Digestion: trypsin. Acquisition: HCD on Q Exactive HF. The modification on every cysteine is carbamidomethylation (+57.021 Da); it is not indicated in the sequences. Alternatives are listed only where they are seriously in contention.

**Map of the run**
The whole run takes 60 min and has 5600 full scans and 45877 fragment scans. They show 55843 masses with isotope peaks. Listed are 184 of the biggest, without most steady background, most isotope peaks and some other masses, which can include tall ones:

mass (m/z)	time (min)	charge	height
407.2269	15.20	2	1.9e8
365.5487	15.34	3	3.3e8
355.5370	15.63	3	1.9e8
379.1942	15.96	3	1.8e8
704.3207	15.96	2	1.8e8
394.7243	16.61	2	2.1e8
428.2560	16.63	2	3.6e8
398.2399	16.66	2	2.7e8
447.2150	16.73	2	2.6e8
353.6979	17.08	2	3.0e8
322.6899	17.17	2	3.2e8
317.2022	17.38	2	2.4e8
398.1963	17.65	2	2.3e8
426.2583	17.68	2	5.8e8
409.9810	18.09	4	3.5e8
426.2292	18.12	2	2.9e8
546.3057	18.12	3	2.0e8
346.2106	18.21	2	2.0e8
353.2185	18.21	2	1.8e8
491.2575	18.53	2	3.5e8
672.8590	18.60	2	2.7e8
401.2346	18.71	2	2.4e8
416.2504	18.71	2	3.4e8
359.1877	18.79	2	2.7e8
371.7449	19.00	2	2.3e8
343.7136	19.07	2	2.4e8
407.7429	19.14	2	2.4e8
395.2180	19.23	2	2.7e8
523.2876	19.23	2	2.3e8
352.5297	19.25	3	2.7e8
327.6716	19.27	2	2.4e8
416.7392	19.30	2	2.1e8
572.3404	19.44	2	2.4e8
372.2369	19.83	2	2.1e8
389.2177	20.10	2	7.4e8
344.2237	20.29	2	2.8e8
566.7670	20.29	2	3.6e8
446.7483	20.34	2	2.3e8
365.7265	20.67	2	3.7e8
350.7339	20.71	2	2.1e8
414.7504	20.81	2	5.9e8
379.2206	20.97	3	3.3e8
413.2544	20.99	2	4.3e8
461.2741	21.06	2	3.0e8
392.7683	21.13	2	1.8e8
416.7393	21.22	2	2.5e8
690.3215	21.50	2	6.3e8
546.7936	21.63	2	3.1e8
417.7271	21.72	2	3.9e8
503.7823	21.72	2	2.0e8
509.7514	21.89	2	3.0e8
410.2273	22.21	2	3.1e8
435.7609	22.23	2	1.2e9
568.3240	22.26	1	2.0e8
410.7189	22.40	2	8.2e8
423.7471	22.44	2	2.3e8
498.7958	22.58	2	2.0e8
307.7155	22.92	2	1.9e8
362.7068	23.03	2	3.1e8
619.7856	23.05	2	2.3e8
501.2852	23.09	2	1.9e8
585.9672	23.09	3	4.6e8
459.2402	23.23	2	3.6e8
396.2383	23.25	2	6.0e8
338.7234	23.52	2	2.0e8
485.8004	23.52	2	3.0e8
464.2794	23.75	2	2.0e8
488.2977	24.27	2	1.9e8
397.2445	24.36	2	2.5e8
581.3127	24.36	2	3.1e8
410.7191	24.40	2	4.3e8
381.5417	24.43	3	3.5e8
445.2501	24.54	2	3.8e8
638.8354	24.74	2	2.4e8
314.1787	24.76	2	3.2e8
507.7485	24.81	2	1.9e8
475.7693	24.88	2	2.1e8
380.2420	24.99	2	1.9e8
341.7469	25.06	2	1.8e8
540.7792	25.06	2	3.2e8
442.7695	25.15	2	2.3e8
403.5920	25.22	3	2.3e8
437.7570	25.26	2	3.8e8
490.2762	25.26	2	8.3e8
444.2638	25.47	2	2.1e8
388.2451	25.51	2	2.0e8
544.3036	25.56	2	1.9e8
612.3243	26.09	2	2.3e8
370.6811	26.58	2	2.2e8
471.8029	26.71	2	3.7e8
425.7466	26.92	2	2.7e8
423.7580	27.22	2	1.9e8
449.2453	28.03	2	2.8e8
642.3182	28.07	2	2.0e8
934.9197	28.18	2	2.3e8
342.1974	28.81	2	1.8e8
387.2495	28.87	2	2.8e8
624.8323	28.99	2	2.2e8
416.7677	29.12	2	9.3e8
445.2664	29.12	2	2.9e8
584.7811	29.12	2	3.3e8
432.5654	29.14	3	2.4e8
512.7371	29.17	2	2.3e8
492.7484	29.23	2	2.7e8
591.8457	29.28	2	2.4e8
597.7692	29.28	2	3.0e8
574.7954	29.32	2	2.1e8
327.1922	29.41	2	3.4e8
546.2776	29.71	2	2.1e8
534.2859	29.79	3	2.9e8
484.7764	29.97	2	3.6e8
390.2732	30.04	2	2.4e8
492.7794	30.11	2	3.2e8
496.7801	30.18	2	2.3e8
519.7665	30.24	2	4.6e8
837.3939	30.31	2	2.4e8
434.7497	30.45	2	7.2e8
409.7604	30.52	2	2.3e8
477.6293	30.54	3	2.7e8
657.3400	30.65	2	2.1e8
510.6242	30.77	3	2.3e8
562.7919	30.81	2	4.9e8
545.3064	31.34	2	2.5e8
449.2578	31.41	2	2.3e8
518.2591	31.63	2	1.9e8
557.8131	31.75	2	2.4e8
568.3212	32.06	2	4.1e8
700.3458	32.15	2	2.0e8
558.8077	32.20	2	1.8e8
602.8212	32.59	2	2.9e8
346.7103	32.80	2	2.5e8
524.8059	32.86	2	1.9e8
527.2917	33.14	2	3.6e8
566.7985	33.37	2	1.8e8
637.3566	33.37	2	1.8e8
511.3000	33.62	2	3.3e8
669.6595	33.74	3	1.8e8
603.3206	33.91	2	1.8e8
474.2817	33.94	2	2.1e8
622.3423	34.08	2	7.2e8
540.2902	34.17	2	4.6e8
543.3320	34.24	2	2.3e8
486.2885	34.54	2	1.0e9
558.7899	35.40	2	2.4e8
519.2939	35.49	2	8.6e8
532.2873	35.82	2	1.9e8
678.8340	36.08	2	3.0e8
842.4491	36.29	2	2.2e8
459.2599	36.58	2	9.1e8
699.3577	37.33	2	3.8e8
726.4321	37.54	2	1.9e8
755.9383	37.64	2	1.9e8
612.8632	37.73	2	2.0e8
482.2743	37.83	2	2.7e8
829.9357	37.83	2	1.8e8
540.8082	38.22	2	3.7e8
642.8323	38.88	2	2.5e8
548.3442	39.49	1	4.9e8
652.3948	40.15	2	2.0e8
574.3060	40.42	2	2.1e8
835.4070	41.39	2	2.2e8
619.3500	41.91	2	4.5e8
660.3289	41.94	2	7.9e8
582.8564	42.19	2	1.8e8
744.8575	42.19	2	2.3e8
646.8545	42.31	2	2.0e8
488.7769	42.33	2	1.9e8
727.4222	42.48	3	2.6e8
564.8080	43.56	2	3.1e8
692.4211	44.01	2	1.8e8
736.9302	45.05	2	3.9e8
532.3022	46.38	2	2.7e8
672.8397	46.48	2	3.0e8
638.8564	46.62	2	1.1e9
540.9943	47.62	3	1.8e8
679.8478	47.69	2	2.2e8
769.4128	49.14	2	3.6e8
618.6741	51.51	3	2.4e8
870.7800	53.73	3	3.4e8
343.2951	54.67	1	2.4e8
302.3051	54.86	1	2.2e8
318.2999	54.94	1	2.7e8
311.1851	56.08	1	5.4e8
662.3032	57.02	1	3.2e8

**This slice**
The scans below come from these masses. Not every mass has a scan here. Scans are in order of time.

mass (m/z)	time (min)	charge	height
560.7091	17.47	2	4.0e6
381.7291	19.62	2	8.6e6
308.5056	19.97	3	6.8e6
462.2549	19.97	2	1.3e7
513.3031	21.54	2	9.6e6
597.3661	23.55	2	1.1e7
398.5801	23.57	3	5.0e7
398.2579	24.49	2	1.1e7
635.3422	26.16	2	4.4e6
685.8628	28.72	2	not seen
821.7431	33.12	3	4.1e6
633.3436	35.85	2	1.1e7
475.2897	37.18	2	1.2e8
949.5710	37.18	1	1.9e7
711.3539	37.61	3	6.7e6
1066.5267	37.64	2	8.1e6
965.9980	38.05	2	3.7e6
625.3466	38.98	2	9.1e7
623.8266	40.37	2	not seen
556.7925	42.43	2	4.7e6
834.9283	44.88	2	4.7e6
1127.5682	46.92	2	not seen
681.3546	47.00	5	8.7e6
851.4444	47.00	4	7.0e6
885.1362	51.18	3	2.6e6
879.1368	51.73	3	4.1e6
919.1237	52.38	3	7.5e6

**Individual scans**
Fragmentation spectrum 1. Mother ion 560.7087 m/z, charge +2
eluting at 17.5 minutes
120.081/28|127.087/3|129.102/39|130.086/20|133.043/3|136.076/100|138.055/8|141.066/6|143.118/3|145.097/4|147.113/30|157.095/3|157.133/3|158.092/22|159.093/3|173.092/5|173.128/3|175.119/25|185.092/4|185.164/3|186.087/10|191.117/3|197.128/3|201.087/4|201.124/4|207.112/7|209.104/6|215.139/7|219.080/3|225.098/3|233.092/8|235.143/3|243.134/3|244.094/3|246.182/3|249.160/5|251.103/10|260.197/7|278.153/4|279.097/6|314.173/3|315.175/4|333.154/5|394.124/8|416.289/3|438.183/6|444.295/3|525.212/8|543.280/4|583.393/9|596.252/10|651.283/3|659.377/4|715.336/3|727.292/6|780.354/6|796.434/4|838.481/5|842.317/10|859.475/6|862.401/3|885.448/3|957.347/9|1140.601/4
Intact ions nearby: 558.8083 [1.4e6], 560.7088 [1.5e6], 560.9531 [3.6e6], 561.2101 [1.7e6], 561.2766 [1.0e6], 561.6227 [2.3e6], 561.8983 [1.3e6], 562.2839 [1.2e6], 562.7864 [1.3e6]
Peak identities: y1-18 (129.102), y1-17 (130.086), immonium C(cam) (133.043), immonium Y (136.076), y1 (147.113), a2 (251.103), y2 (278.153), b2 (279.097), b3 (394.124), y3 (438.183), y4 (525.212), y5 (596.252), y6 (727.292), y7 (842.317), y8 (957.347)
Proposed sequence: YDDMASCMK [0.99]

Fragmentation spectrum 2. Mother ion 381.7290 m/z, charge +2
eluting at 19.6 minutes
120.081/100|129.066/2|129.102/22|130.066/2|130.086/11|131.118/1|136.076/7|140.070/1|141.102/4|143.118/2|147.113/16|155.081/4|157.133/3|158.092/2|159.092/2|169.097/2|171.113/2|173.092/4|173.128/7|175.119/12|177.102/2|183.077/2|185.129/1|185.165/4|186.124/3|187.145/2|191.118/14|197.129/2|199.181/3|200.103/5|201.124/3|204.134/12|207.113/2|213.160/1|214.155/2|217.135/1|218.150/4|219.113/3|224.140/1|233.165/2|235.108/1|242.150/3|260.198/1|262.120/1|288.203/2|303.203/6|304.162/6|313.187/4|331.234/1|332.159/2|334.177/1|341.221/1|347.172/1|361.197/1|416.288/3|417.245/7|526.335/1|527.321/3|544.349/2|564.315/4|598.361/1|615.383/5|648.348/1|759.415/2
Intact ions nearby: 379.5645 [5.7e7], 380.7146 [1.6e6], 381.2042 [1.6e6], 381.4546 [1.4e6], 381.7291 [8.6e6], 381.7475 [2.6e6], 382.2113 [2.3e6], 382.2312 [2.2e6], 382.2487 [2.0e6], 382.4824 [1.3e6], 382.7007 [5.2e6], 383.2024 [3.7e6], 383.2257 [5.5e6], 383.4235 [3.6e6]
Peak identities: immonium F (120.081), y1-18 (129.102), y1-17 (130.086), y1 (147.113), internal LV-28 (185.165), y2-18 (186.124), a2 (191.118), internal AQ (200.103), y2 (204.134), internal LV (213.160), internal QL-28 (214.155), b2 (219.113), internal QL (242.150), y3 (303.203), internal AQL (313.187), internal QLV (341.221), b3 (347.172), y4 (416.288), y5-17 (527.321), y5 (544.349), y6-17 (598.361), y6 (615.383)
Proposed sequence: FAQLVGK [0.90]; or FAQIVGK [0.05]

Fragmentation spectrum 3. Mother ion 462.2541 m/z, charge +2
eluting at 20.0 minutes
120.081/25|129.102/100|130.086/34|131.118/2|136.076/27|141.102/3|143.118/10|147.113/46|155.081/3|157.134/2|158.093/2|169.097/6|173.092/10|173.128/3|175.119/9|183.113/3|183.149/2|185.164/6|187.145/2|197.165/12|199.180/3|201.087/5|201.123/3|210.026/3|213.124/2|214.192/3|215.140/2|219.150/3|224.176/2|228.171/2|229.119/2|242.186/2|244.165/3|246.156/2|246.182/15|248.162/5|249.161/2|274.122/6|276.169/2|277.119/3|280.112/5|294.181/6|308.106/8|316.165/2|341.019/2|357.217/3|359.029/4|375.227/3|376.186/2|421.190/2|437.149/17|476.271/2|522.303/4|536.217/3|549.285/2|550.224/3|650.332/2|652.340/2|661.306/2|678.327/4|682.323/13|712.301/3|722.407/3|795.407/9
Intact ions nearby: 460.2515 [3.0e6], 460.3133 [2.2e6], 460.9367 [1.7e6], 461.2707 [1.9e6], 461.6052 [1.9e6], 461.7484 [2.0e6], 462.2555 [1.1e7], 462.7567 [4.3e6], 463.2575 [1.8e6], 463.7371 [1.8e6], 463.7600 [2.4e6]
Peak identities: immonium F (120.081), y1-18 (129.102), y1-17 (130.086), y1 (147.113), a2 (214.192), b2-18 (224.176), y2-18 (228.171), b2 (242.186), y2 (246.182), y3-18 (357.217), y3 (375.227), internal FEV (376.186), internal ICF (421.190), internal CFE (437.149), internal CFEV (536.217), b4 (549.285), a5 (650.332), b5-17 (661.306), b5 (678.327), y5 (682.323), y6 (795.407)
Proposed sequence: KICFEVK [0.99]

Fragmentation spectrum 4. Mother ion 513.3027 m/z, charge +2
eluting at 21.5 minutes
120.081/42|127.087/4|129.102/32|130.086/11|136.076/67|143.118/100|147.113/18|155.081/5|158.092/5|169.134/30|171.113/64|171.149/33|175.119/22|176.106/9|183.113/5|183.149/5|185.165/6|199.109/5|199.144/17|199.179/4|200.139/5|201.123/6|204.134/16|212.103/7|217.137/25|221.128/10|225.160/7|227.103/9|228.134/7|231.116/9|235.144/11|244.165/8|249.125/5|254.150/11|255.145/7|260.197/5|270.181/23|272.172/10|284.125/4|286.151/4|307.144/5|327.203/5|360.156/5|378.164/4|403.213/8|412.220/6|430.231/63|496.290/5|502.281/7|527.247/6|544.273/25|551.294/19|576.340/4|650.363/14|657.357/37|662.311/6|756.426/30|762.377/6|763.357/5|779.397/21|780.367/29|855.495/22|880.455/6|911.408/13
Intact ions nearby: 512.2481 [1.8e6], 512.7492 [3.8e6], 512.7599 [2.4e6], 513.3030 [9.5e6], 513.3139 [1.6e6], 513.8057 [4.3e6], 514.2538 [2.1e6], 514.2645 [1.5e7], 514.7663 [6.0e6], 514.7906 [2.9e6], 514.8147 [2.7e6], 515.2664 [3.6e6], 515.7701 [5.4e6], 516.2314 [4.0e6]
Peak identities: y1-18 (129.102), y1-17 (130.086), a2 (143.118), y1 (147.113), b2 (171.113), internal VV-28 (171.149), internal PE-28 (199.109), internal VV (199.144), internal IN-28 (200.139), y2 (204.134), internal NP (212.103), internal PE (227.103), internal IN (228.134), b3 (270.181), internal PEG (284.125), internal VIN (327.203), y4-18 (412.220), y4 (430.231), y5-17 (527.247), y5 (544.273), y6 (657.357), y7 (756.426), y8 (855.495)
Proposed sequence: AVVVINPEGK [0.99]
Likely co-fragmented peptide: FTEVGYVGR (2+, m/z 514.26): y1 (175.119), b2 (249.125), b3 (378.164), y5 (551.294), y6 (650.363), y8 (880.455)

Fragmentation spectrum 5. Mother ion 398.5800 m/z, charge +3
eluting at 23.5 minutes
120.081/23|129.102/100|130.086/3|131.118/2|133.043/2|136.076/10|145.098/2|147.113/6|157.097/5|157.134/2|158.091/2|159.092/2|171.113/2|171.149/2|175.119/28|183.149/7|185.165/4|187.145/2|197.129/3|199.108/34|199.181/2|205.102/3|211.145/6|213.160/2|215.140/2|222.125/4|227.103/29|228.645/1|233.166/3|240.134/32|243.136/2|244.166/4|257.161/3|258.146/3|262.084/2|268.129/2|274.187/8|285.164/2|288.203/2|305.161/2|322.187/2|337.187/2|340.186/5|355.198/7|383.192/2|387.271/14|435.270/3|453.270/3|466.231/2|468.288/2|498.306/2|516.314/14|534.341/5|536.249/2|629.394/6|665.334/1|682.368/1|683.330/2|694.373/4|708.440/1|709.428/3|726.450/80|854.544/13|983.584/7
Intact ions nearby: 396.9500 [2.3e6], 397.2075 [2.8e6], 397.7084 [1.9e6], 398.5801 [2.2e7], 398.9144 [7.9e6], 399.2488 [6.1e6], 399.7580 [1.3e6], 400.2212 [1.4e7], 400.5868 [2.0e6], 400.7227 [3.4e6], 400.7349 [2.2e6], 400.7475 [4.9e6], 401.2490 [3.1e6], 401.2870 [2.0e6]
Peak identities: y1-17 (158.091), y1 (175.119), a2 (183.149), b2 (211.145), y2-17 (257.161), y2 (274.187), internal PEK-18 (337.187), b3 (340.186), internal PEK (355.198), y3 (387.271), internal PLEI (453.270), y4-18 (498.306), y4 (516.314), y5 (629.394), internal PEKPLE (694.373), y6-18 (708.440), y6-17 (709.428), y6 (726.450), y7 (854.544), y8 (983.584)
Proposed sequence: IPEKPLEIVR [0.99]

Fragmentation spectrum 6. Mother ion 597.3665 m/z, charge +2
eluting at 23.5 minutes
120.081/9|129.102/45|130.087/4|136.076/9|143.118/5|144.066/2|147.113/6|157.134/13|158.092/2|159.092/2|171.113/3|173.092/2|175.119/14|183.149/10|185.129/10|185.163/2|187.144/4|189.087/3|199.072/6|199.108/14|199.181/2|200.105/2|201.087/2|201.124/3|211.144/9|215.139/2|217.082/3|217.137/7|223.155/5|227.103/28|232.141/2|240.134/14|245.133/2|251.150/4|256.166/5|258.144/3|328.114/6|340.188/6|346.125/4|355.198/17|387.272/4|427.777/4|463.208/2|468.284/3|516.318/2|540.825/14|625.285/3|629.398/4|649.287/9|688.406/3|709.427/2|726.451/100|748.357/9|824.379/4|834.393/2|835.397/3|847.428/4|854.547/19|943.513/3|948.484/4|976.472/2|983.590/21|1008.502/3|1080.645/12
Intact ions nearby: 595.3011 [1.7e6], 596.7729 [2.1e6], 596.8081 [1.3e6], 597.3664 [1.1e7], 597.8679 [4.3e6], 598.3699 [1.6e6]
Same neutral mass as scan 5, at another charge and at about the same time. Recurring here: that scan's b3, y1, y3, y4, y5, y6, y7 and y8.
Peak identities: y1-17 (158.092), y1 (175.119), a2 (183.149), internal PE-28 (199.108), b2 (211.144), internal PE (227.103), internal EK-18 (240.134), internal EK (258.144), b3 (340.188), internal PEK (355.198), y3 (387.272), y7^2 (427.777), b4 (468.284), y4 (516.318), y9^2 (540.825), y5 (629.398), y6-17 (709.427), y6 (726.451), y7 (854.547), y8 (983.590), y9 (1080.645)
Proposed sequence: IPEKPLEIVR [0.99]

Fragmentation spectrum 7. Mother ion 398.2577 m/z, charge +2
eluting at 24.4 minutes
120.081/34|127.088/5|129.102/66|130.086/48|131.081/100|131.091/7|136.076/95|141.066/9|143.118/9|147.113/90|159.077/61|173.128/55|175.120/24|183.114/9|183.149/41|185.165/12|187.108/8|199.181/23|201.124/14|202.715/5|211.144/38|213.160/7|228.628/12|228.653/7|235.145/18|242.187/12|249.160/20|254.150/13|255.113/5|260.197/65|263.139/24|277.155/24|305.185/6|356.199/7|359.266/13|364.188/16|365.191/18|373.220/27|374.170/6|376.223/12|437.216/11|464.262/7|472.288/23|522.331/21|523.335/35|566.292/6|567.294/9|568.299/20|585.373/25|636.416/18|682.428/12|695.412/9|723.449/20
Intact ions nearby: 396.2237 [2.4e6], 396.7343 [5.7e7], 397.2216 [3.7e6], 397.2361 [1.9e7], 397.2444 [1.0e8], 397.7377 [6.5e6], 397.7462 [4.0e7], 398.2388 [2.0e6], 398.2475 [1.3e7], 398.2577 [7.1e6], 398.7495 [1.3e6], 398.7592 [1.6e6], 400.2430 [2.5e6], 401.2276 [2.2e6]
Peak identities: y1 (175.120), a2 (183.149), b2 (211.144), y3 (373.220), y4 (472.288), y5 (585.373), y6 (682.428)
Proposed sequence: LPLVPTR [0.80]

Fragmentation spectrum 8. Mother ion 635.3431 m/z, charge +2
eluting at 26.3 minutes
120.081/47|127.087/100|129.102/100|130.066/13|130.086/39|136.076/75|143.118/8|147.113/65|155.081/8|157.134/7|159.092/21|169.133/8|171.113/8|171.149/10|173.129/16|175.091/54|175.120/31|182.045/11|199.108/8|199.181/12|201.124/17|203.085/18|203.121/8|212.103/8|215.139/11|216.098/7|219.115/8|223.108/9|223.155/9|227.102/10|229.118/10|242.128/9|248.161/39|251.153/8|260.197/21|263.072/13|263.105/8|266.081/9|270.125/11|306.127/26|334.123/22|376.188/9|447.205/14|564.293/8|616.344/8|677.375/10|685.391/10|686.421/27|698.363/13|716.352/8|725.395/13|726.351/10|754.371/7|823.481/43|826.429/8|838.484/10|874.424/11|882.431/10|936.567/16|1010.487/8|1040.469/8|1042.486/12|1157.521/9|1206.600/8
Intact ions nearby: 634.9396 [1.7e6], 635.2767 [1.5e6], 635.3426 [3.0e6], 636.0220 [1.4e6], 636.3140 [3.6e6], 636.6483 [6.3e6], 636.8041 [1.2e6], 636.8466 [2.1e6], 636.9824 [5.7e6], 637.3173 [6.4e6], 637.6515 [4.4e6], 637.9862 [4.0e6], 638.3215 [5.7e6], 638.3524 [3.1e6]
Peak identities: y1-18 (129.102), y1-17 (130.086), y1 (147.113), immonium W (159.092), y2 (260.197), b2-64 (270.125), a2 (306.127), b2 (334.123), b3 (447.205), y6 (686.421), b6 (754.371), y7 (823.481), b7 (882.431), y8 (936.567), b8 (1010.487)
Proposed sequence: M(ox)WIHGLQQLK [0.99]

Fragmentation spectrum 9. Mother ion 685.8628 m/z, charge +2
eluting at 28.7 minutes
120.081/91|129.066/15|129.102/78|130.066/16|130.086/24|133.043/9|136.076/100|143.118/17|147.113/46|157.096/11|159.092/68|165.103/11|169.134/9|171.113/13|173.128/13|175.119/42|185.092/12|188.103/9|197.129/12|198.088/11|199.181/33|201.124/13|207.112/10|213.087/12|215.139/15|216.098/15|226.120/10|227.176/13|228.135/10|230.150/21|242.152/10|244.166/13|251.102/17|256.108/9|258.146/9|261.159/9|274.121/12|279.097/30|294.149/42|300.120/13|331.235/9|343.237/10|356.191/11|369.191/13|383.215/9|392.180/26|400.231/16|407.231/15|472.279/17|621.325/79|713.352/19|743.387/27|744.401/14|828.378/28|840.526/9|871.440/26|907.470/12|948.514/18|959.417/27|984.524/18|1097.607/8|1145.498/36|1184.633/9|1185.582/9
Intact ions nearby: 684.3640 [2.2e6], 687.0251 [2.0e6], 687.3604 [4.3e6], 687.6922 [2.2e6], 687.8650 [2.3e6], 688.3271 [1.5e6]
Peak identities: immonium W (159.092), y1 (175.119), b2-18 (256.108), b2 (274.121), b3-18 (369.191), y3 (400.231), y6 (743.387), y7 (871.440), y8 (984.524), y9 (1097.607), y10 (1184.633)
Proposed sequence: WSLLQSQQPQR [0.99]

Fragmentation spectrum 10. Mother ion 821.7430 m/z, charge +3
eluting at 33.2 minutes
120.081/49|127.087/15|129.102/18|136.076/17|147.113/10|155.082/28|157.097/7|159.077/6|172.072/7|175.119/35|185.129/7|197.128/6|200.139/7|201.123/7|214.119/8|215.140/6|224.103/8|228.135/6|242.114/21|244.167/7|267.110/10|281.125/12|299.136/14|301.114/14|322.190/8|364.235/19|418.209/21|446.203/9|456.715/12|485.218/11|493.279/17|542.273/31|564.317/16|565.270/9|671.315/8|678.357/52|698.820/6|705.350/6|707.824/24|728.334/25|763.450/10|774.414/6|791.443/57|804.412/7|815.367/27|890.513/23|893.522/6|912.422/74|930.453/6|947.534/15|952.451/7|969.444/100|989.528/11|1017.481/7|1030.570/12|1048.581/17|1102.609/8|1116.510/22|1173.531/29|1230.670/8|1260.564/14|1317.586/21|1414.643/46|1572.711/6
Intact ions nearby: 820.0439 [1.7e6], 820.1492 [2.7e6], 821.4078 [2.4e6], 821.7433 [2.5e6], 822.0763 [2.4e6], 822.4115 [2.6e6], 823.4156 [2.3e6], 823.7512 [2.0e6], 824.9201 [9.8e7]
Peak identities: immonium F (120.081), internal PG-28 (127.087), internal VG-28 (129.102), immonium Y (136.076), internal PG (155.082), internal VG (157.097), internal GT (159.077), y1 (175.119), internal NI-28 (200.139), internal PGS-18 (224.103), internal NI (228.135), internal PGS (242.114), internal HE (267.110), internal PGSG (299.136), y2 (322.190), b3 (364.235), internal PGSGF (446.203), y8^2 (456.715), b4 (493.279), y4 (542.273), b5 (564.317), y5 (671.315), b6 (678.357), y14-18^2 (698.820), y14^2 (707.824), y6 (728.334), a7 (763.450), b7-17 (774.414), b7 (791.443), y7 (815.367), b8 (890.513), y8 (912.422), b9 (947.534), y9 (969.444), b10-18 (1030.570), b10 (1048.581), y10 (1116.510), y11 (1173.531), y12 (1260.564), y13 (1317.586), y14 (1414.643), y16 (1572.711)
Proposed sequence: LLHEANIVGTPGSGFGPSGEGYFR selected as M+1 [0.99]

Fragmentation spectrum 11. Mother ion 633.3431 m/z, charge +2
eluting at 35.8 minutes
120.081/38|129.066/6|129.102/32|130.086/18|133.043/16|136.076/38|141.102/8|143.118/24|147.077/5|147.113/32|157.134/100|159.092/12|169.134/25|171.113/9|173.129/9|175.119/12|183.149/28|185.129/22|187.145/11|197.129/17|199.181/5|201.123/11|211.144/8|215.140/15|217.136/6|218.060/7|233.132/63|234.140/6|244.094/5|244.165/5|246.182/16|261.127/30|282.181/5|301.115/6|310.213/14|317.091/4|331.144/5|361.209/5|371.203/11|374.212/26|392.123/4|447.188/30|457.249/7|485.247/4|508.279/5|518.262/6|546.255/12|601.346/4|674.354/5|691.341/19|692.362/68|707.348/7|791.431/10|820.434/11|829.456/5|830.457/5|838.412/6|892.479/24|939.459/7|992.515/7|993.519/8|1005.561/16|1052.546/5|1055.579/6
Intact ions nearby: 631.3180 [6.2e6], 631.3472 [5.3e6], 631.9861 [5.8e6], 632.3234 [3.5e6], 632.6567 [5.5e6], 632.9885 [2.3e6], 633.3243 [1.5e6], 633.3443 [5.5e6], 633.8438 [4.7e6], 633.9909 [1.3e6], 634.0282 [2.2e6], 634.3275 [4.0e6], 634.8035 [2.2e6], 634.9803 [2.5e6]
Peak identities: immonium F (120.081), y1-18 (129.102), y1-17 (130.086), y1 (147.113), b2-64 (197.129), a2 (233.132), y2 (246.182), b2 (261.127), b3-64 (310.213), y3 (361.209), b3 (374.212), internal PSFD (447.188), b4-18 (457.249), y4 (508.279), internal PSFDV (546.255), p-64^2 (601.346), y6-18 (674.354), y6 (692.362), y7 (791.431), y8 (892.479), y9 (1005.561), b10-64 (1055.579)
Proposed sequence: M(ox)LITVPSFDVK [0.99]

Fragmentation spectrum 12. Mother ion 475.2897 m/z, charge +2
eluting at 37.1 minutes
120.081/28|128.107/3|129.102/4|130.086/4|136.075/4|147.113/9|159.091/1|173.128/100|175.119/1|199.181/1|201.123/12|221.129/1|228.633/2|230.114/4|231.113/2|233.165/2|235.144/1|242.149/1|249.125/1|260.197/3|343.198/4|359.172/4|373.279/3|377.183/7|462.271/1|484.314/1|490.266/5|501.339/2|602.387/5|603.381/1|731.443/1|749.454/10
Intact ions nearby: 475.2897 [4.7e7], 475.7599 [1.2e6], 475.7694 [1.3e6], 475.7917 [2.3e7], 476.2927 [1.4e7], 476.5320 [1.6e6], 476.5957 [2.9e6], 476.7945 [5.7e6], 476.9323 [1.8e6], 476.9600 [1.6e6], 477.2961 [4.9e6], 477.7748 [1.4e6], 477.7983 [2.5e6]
Peak identities: immonium F (120.081), y1-18 (129.102), y1-17 (130.086), y1 (147.113), a2 (173.128), b2 (201.123), internal FT-28 (221.129), internal TQ (230.114), internal FT-18 (231.113), internal QL (242.149), internal FT (249.125), y2 (260.197), internal TQL (343.198), internal FTQ-18 (359.172), y3 (373.279), internal FTQ (377.183), y4-17 (484.314), internal LFTQ (490.266), y4 (501.339), y5 (602.387), y6-18 (731.443), y6 (749.454)
Proposed sequence: SLFTQLIK [0.98]

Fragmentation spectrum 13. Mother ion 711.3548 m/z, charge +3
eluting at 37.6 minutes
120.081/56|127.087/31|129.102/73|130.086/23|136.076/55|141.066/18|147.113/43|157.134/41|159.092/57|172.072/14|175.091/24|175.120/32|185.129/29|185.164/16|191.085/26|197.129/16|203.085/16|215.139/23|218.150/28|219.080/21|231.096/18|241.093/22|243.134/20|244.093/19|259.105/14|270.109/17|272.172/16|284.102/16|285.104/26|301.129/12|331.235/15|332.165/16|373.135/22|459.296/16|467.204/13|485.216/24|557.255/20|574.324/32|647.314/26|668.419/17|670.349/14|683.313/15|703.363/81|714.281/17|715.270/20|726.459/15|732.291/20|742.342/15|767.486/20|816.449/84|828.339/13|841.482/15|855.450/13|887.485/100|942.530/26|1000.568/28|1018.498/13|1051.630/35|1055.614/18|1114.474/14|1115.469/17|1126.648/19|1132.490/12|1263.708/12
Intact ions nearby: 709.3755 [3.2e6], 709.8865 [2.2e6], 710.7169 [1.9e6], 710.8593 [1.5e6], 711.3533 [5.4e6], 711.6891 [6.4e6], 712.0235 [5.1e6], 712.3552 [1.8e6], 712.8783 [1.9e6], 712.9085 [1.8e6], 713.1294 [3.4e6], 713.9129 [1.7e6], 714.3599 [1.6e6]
Peak identities: y1-18 (129.102), y1-17 (130.086), y1 (147.113), immonium W (159.092), y2 (218.150), b2-17 (284.102), b2 (301.129), y3 (331.235), internal EDQ (373.135), y4 (459.296), y5 (574.324), y6 (703.363), b6-18 (714.281), b6-17 (715.270), b6 (732.291), y7 (816.449), y8 (887.485), y9 (1000.568), b10-18 (1114.474), b10-17 (1115.469), b10 (1132.490)
Proposed sequence: WNTDNTLGTEIAIEDQIAK [0.99]

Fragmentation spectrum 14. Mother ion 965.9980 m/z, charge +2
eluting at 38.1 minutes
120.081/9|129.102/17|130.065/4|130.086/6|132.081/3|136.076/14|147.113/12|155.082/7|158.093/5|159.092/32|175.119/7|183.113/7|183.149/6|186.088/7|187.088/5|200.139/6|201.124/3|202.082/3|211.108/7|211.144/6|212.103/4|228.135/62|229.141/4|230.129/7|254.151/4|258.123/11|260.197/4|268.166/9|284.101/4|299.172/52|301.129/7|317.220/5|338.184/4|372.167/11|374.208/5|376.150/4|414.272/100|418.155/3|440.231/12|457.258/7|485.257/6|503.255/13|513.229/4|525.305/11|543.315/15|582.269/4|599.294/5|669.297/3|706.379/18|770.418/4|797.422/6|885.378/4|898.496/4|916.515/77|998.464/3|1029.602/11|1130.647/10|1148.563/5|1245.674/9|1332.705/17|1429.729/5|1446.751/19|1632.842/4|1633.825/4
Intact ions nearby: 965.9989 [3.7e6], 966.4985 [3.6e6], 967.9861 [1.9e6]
Peak identities: y1-18 (129.102), y1-17 (130.086), immonium Y (136.076), y1 (147.113), internal PG (155.082), internal NA-28 (158.093), immonium W (159.092), internal LP-28 (183.149), internal NA (186.088), a2 (200.139), internal NS (202.082), b2-17 (211.108), internal LP (211.144), b2 (228.135), internal AW-28 (230.129), internal AW (258.123), y2 (260.197), internal PGL (268.166), b3 (299.172), internal WN (301.129), y3 (317.220), internal NAW (372.167), internal PIY (374.208), y4 (414.272), internal NSDT (418.155), internal PIYE (503.255), y5-18 (525.305), y5 (543.315), b5-17 (582.269), b5 (599.294), b6-17 (669.297), y6 (706.379), b8-17 (885.378), y8 (916.515), b9-17 (998.464), y9 (1029.602), y10 (1130.647), y11 (1245.674), y12 (1332.705), y13-17 (1429.729), y13 (1446.751), y14 (1632.842)
Proposed sequence: INAWNSDTLPIYEPGLK [0.99]

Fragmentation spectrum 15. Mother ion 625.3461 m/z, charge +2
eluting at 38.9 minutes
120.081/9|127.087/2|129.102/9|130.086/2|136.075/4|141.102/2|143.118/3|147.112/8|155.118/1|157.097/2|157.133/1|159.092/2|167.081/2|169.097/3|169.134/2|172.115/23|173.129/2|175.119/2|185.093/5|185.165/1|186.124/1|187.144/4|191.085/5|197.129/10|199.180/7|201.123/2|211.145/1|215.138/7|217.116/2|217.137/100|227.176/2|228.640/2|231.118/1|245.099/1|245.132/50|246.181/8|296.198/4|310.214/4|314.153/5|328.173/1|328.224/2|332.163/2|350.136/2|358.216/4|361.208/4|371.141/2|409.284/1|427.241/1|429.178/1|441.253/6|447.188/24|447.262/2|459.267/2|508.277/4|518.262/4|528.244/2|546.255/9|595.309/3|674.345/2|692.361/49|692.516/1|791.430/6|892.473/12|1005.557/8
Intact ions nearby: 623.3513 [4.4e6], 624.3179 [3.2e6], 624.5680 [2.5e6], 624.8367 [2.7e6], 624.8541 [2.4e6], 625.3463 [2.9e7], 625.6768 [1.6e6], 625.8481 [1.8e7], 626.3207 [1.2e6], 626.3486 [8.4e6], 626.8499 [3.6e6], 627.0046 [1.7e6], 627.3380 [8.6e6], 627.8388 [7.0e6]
Against scan 11, the neutral mass is about 15.99 Da lighter. Shared peaks include that scan's y1, y2, y3, y4, y6, y7, y8 and y9. Shifted by that mass: that scan's b2 to 245.132, b3 to 358.216.
Peak identities: immonium F (120.081), y1-18 (129.102), y1-17 (130.086), y1 (147.112), internal PS-28 (157.097), internal PS-18 (167.081), internal VP-28 (169.134), internal TV-28 (173.129), internal PS (185.093), internal IT-28 (187.144), internal VP (197.129), internal LI-28 (199.180), internal TV (201.123), internal IT (215.138), a2 (217.137), internal LI (227.176), b2 (245.132), y2 (246.181), internal LIT-18 (310.214), internal LIT (328.224), internal PSF (332.163), internal SFD (350.136), b3 (358.216), y3 (361.208), b4-18 (441.253), internal PSFD (447.188), b4 (459.267), y4 (508.277), internal PSFDV (546.255), y5 (595.309), y6-18 (674.345), y6 (692.361), y7 (791.430), y8 (892.473), y9 (1005.557)
Proposed sequence: MLITVPSFDVK [0.99]

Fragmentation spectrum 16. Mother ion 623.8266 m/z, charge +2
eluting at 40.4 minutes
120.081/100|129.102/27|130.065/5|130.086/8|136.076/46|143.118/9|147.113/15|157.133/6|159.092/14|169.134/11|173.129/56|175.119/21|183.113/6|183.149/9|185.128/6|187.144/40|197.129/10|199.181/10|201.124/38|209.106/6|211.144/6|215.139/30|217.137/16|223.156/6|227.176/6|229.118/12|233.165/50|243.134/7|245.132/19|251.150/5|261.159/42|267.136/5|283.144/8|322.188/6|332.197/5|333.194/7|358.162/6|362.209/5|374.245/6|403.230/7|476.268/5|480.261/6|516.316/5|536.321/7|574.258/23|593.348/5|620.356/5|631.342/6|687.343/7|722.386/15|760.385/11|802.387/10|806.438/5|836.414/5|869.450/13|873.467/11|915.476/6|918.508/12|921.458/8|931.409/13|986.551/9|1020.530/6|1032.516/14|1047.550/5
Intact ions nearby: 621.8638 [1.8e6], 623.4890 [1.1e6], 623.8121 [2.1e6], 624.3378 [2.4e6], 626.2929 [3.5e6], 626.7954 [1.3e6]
Peak identities: immonium F (120.081), immonium Y (136.076), y1 (175.119), a2 (187.144), b2-18 (197.129), b2 (215.139), internal TFL (362.209), y4 (536.321), y6 (722.386), y7 (869.450), y8 (1032.516)
Proposed sequence: TLYFADTFLR [0.80]

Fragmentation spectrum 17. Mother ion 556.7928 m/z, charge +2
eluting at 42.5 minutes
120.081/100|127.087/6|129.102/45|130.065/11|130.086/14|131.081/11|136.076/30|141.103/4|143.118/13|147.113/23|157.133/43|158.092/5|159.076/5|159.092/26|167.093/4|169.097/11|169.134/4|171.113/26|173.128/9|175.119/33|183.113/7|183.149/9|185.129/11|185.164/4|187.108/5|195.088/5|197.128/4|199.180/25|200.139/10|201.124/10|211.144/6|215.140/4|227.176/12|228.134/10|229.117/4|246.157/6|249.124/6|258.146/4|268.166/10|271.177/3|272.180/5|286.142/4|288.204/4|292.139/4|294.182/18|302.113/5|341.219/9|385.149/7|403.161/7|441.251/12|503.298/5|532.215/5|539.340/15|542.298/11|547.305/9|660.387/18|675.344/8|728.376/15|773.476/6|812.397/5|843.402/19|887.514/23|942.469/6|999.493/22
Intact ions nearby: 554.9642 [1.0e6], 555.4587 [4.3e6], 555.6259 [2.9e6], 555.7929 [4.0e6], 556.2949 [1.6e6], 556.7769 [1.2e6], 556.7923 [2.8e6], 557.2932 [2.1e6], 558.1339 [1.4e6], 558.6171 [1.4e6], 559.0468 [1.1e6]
Peak identities: immonium F (120.081), y1-18 (129.102), y1-17 (130.086), a2 (143.118), y1 (147.113), immonium W (159.092), b2 (171.113), y2 (294.182), internal DWT-18 (385.149), internal DWT (403.161), y3 (441.251), y4 (542.298), y5 (728.376), y6 (843.402), y7 (942.469), y8 (999.493)
Proposed sequence: LGVDWTFFK [0.99]

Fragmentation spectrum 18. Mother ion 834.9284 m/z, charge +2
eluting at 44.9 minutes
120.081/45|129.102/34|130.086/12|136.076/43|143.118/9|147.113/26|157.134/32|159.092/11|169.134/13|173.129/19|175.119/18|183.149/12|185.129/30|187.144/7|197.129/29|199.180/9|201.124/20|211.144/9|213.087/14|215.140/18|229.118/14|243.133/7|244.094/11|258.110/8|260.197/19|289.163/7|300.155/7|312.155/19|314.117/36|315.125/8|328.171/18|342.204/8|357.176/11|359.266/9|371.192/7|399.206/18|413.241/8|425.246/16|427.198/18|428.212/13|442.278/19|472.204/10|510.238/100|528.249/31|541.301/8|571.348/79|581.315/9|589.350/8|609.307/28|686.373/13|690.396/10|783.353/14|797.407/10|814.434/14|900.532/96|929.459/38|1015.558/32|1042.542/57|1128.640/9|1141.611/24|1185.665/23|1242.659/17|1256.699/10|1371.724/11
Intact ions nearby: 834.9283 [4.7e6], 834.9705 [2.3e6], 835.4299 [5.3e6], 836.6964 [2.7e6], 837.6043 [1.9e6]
Peak identities: y1-18 (129.102), y1-17 (130.086), y1 (147.113), internal TV-28 (173.129), internal LT-28 (187.144), internal LT-18 (197.129), internal TV (201.124), internal DP (213.087), internal LT (215.140), internal LD (229.118), internal DQ (244.094), y2 (260.197), internal PDV (312.155), b3 (314.117), internal LDQ (357.176), y3 (359.266), y7-17^2 (399.206), b4 (427.198), internal LDQD (472.204), b5-18 (510.238), b5 (528.249), y5 (571.348), b6-18 (609.307), y6 (686.373), y7-17 (797.407), y7 (814.434), y8 (929.459), y9 (1042.542), y10 (1141.611), y11 (1242.659)
Proposed sequence: (pyro)-QAMLTVLDQDPDVLK [0.99]

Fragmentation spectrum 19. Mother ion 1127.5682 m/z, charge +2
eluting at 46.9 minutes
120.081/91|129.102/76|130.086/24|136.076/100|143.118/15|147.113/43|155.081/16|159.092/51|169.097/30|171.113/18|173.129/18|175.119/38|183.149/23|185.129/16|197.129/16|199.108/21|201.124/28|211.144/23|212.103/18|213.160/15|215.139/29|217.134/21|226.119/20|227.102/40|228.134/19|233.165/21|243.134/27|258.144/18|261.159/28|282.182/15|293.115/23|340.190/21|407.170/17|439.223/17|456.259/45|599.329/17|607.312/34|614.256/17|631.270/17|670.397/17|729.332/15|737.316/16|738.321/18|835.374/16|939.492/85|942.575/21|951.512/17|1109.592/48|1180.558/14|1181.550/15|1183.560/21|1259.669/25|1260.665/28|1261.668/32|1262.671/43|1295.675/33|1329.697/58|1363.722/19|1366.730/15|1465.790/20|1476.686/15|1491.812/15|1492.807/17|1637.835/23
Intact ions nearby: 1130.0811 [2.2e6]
Peak identities: immonium F (120.081), immonium W (159.092), y1 (175.119), b2 (185.129), b3 (282.182), y4 (456.259), y6 (670.397), y9 (939.492), y11 (1109.592), y12 (1295.675), y14 (1465.790), y16 (1637.835)
Proposed sequence: LAPFGMGN(deam)GLWGLPGDITPPSR [0.90]

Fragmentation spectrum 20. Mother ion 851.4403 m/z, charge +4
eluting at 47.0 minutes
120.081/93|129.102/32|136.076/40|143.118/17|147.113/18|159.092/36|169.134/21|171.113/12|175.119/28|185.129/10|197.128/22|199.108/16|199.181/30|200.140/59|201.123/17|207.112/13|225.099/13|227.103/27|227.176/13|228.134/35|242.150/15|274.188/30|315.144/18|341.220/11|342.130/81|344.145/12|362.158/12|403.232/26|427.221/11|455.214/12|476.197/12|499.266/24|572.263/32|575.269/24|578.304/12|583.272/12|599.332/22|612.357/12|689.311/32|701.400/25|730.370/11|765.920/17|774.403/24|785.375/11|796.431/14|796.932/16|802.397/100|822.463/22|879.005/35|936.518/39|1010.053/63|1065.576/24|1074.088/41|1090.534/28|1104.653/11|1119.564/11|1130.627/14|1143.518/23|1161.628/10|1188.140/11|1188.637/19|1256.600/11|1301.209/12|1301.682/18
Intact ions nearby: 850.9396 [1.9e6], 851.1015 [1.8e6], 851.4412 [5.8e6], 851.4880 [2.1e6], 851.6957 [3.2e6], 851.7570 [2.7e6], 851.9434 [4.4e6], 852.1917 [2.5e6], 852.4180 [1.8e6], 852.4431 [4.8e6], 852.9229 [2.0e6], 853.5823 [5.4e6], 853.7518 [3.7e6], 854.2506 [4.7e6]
Peak identities: immonium F (120.081), internal GL-28 (143.118), internal GL (171.113), y1 (175.119), internal PE-28 (199.108), internal LI-28 (199.181), b2 (225.099), internal PE (227.103), internal LI (227.176), internal GGL (228.134), internal IQ (242.150), y2 (274.188), internal PED (342.130), b3-18 (344.145), b3 (362.158), y3 (403.232), internal LPED (455.214), b4 (476.197), b11^2 (572.263), b5 (575.269), internal PEDIQ (583.272), b7 (689.311), y11^2 (701.400), y12^2 (765.920), a8 (774.403), b8-17 (785.375), b8 (802.397), y13^2 (822.463), y14^2 (879.005), y15^2 (936.518), y16^2 (1010.053), y17-17^2 (1065.576), y17^2 (1074.088), y18^2 (1130.627), b11 (1143.518), y19^2 (1188.140), y19^2 13C (1188.637), b12 (1256.600)
Proposed sequence: SHHNVGGLPEDIQFDLIEPLRELFKDEVR [0.99]

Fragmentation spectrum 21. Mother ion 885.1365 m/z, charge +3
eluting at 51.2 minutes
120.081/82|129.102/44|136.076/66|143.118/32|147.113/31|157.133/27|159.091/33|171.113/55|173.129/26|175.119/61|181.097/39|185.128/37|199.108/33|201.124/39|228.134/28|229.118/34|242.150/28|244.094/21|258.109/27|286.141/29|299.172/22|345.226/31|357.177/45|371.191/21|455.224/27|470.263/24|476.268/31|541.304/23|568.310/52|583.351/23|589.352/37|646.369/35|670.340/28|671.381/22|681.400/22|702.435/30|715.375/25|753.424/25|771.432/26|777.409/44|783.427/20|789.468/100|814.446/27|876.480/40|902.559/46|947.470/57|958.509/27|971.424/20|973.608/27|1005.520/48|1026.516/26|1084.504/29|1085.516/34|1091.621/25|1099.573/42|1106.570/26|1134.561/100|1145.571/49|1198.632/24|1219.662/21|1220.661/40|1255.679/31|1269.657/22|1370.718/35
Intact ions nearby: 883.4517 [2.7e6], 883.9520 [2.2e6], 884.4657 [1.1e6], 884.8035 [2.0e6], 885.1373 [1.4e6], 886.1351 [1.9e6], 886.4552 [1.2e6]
Peak identities: immonium Y (136.076), y1 (175.119), y7 (715.375), y8 (814.446), b8 (971.424), b9 (1084.504), b9 13C (1085.516), y11 (1099.573), y12 (1198.632), y13 (1269.657)
Proposed sequence: M(ox)EHPIPSYLIALAVGDIVSAEVGPR selected as M+3 [0.85]

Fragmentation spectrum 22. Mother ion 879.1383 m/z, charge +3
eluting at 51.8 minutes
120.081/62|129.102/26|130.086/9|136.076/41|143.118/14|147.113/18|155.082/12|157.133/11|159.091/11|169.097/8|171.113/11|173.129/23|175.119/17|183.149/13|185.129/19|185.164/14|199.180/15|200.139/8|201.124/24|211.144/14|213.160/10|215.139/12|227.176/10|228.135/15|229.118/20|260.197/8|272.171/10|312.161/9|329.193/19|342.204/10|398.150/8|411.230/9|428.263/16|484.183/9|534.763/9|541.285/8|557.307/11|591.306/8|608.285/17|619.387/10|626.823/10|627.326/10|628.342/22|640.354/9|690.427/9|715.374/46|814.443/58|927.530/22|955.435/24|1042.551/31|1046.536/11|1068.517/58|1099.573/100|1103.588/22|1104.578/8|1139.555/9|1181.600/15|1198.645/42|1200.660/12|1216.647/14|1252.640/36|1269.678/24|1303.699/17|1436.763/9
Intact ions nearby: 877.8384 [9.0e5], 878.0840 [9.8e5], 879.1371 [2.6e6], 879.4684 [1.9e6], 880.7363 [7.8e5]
Peak identities: immonium Y (136.076), internal AV-28 (143.118), internal GP (155.082), internal IA-28 (157.133), internal AV (171.113), y1 (175.119), internal PI-28 (183.149), internal IA (185.129), internal IV-28 (185.164), internal LI-28 (199.180), internal DI-28 (201.124), internal PI (211.144), internal IV (213.160), internal LI (227.176), internal AVG (228.135), internal DI (229.118), y2 (272.171), y3 (329.193), b3 (398.150), y4-17 (411.230), y4 (428.263), b9^2 (534.763), y11-18^2 (541.285), y5 (557.307), b10^2 (591.306), b5 (608.285), b11^2 (626.823), b11^2 13C (627.326), y6 (628.342), y7 (715.374), y8 (814.443), y9 (927.530), b8 (955.435), y10 (1042.551), b9 (1068.517), y11 (1099.573), b10 (1181.600), y12 (1198.645), b11 (1252.640), y13 (1269.678), b13 (1436.763)
Proposed sequence: MEHPIPSYLIALAVGDIVSAEVGPR selected as M+1 [0.99]

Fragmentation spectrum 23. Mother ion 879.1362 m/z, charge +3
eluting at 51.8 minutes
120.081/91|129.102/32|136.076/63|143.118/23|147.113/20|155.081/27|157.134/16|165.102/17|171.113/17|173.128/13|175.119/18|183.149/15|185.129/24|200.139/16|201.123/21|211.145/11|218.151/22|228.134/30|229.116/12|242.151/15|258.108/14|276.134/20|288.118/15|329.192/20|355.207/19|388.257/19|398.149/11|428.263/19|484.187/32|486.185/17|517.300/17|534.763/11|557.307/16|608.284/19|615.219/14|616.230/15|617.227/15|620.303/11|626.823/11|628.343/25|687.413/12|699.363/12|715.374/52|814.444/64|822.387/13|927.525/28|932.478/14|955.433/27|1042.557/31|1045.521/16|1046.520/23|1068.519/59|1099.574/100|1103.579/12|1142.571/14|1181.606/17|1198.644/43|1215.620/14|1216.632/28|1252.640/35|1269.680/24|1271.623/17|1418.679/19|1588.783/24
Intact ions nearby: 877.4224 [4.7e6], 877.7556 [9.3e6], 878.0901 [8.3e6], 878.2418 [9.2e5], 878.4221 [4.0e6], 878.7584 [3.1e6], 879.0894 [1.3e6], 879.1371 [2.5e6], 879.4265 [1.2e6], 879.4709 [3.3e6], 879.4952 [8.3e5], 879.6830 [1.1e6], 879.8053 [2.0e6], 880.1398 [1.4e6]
Peak identities: immonium Y (136.076), internal AV-28 (143.118), internal GP (155.081), internal IA-28 (157.134), y3^2 (165.102), internal AV (171.113), y1 (175.119), internal PI-28 (183.149), internal IA (185.129), internal DI-28 (201.123), internal PI (211.145), internal AVG (228.134), internal DI (229.116), internal SAE (288.118), y3 (329.192), b3 (398.149), y4 (428.263), b9^2 (534.763), y5 (557.307), b5 (608.284), b11^2 (626.823), y6 (628.343), y7 (715.374), y8 (814.444), y9 (927.525), b8 (955.433), y10 (1042.557), b9 (1068.519), y11 (1099.574), b10 (1181.606), y12 (1198.644), b11 (1252.640), y13 (1269.680)
Proposed sequence: MEHPIPSYLIALAVGDIVSAEVGPR selected as M+1 [0.99]

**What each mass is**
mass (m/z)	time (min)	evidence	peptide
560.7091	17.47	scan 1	YDDMASCMK
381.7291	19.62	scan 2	FAQLVGK
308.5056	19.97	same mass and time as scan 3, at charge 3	KICFEVK
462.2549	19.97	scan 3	KICFEVK
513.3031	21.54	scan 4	AVVVINPEGK
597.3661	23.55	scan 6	IPEKPLEIVR
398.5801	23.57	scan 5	IPEKPLEIVR
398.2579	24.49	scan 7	LPLVPTR (uncertain)
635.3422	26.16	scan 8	M(ox)WIHGLQQLK
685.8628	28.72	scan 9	WSLLQSQQPQR
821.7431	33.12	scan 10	LLHEANIVGTPGSGFGPSGEGYFR selected as M+1
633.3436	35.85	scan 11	M(ox)LITVPSFDVK
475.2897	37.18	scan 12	SLFTQLIK
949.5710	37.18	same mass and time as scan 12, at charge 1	SLFTQLIK
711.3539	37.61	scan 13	WNTDNTLGTEIAIEDQIAK
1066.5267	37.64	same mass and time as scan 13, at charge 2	WNTDNTLGTEIAIEDQIAK
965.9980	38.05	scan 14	INAWNSDTLPIYEPGLK
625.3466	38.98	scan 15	MLITVPSFDVK
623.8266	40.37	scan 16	TLYFADTFLR (uncertain)
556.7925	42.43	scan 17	LGVDWTFFK
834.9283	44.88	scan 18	(pyro)-QAMLTVLDQDPDVLK
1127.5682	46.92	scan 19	LAPFGMGN(deam)GLWGLPGDITPPSR
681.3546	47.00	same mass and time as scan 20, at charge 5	SHHNVGGLPEDIQFDLIEPLRELFKDEVR
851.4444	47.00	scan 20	SHHNVGGLPEDIQFDLIEPLRELFKDEVR
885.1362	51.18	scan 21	M(ox)EHPIPSYLIALAVGDIVSAEVGPR selected as M+3
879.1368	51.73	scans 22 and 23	MEHPIPSYLIALAVGDIVSAEVGPR selected as M+1
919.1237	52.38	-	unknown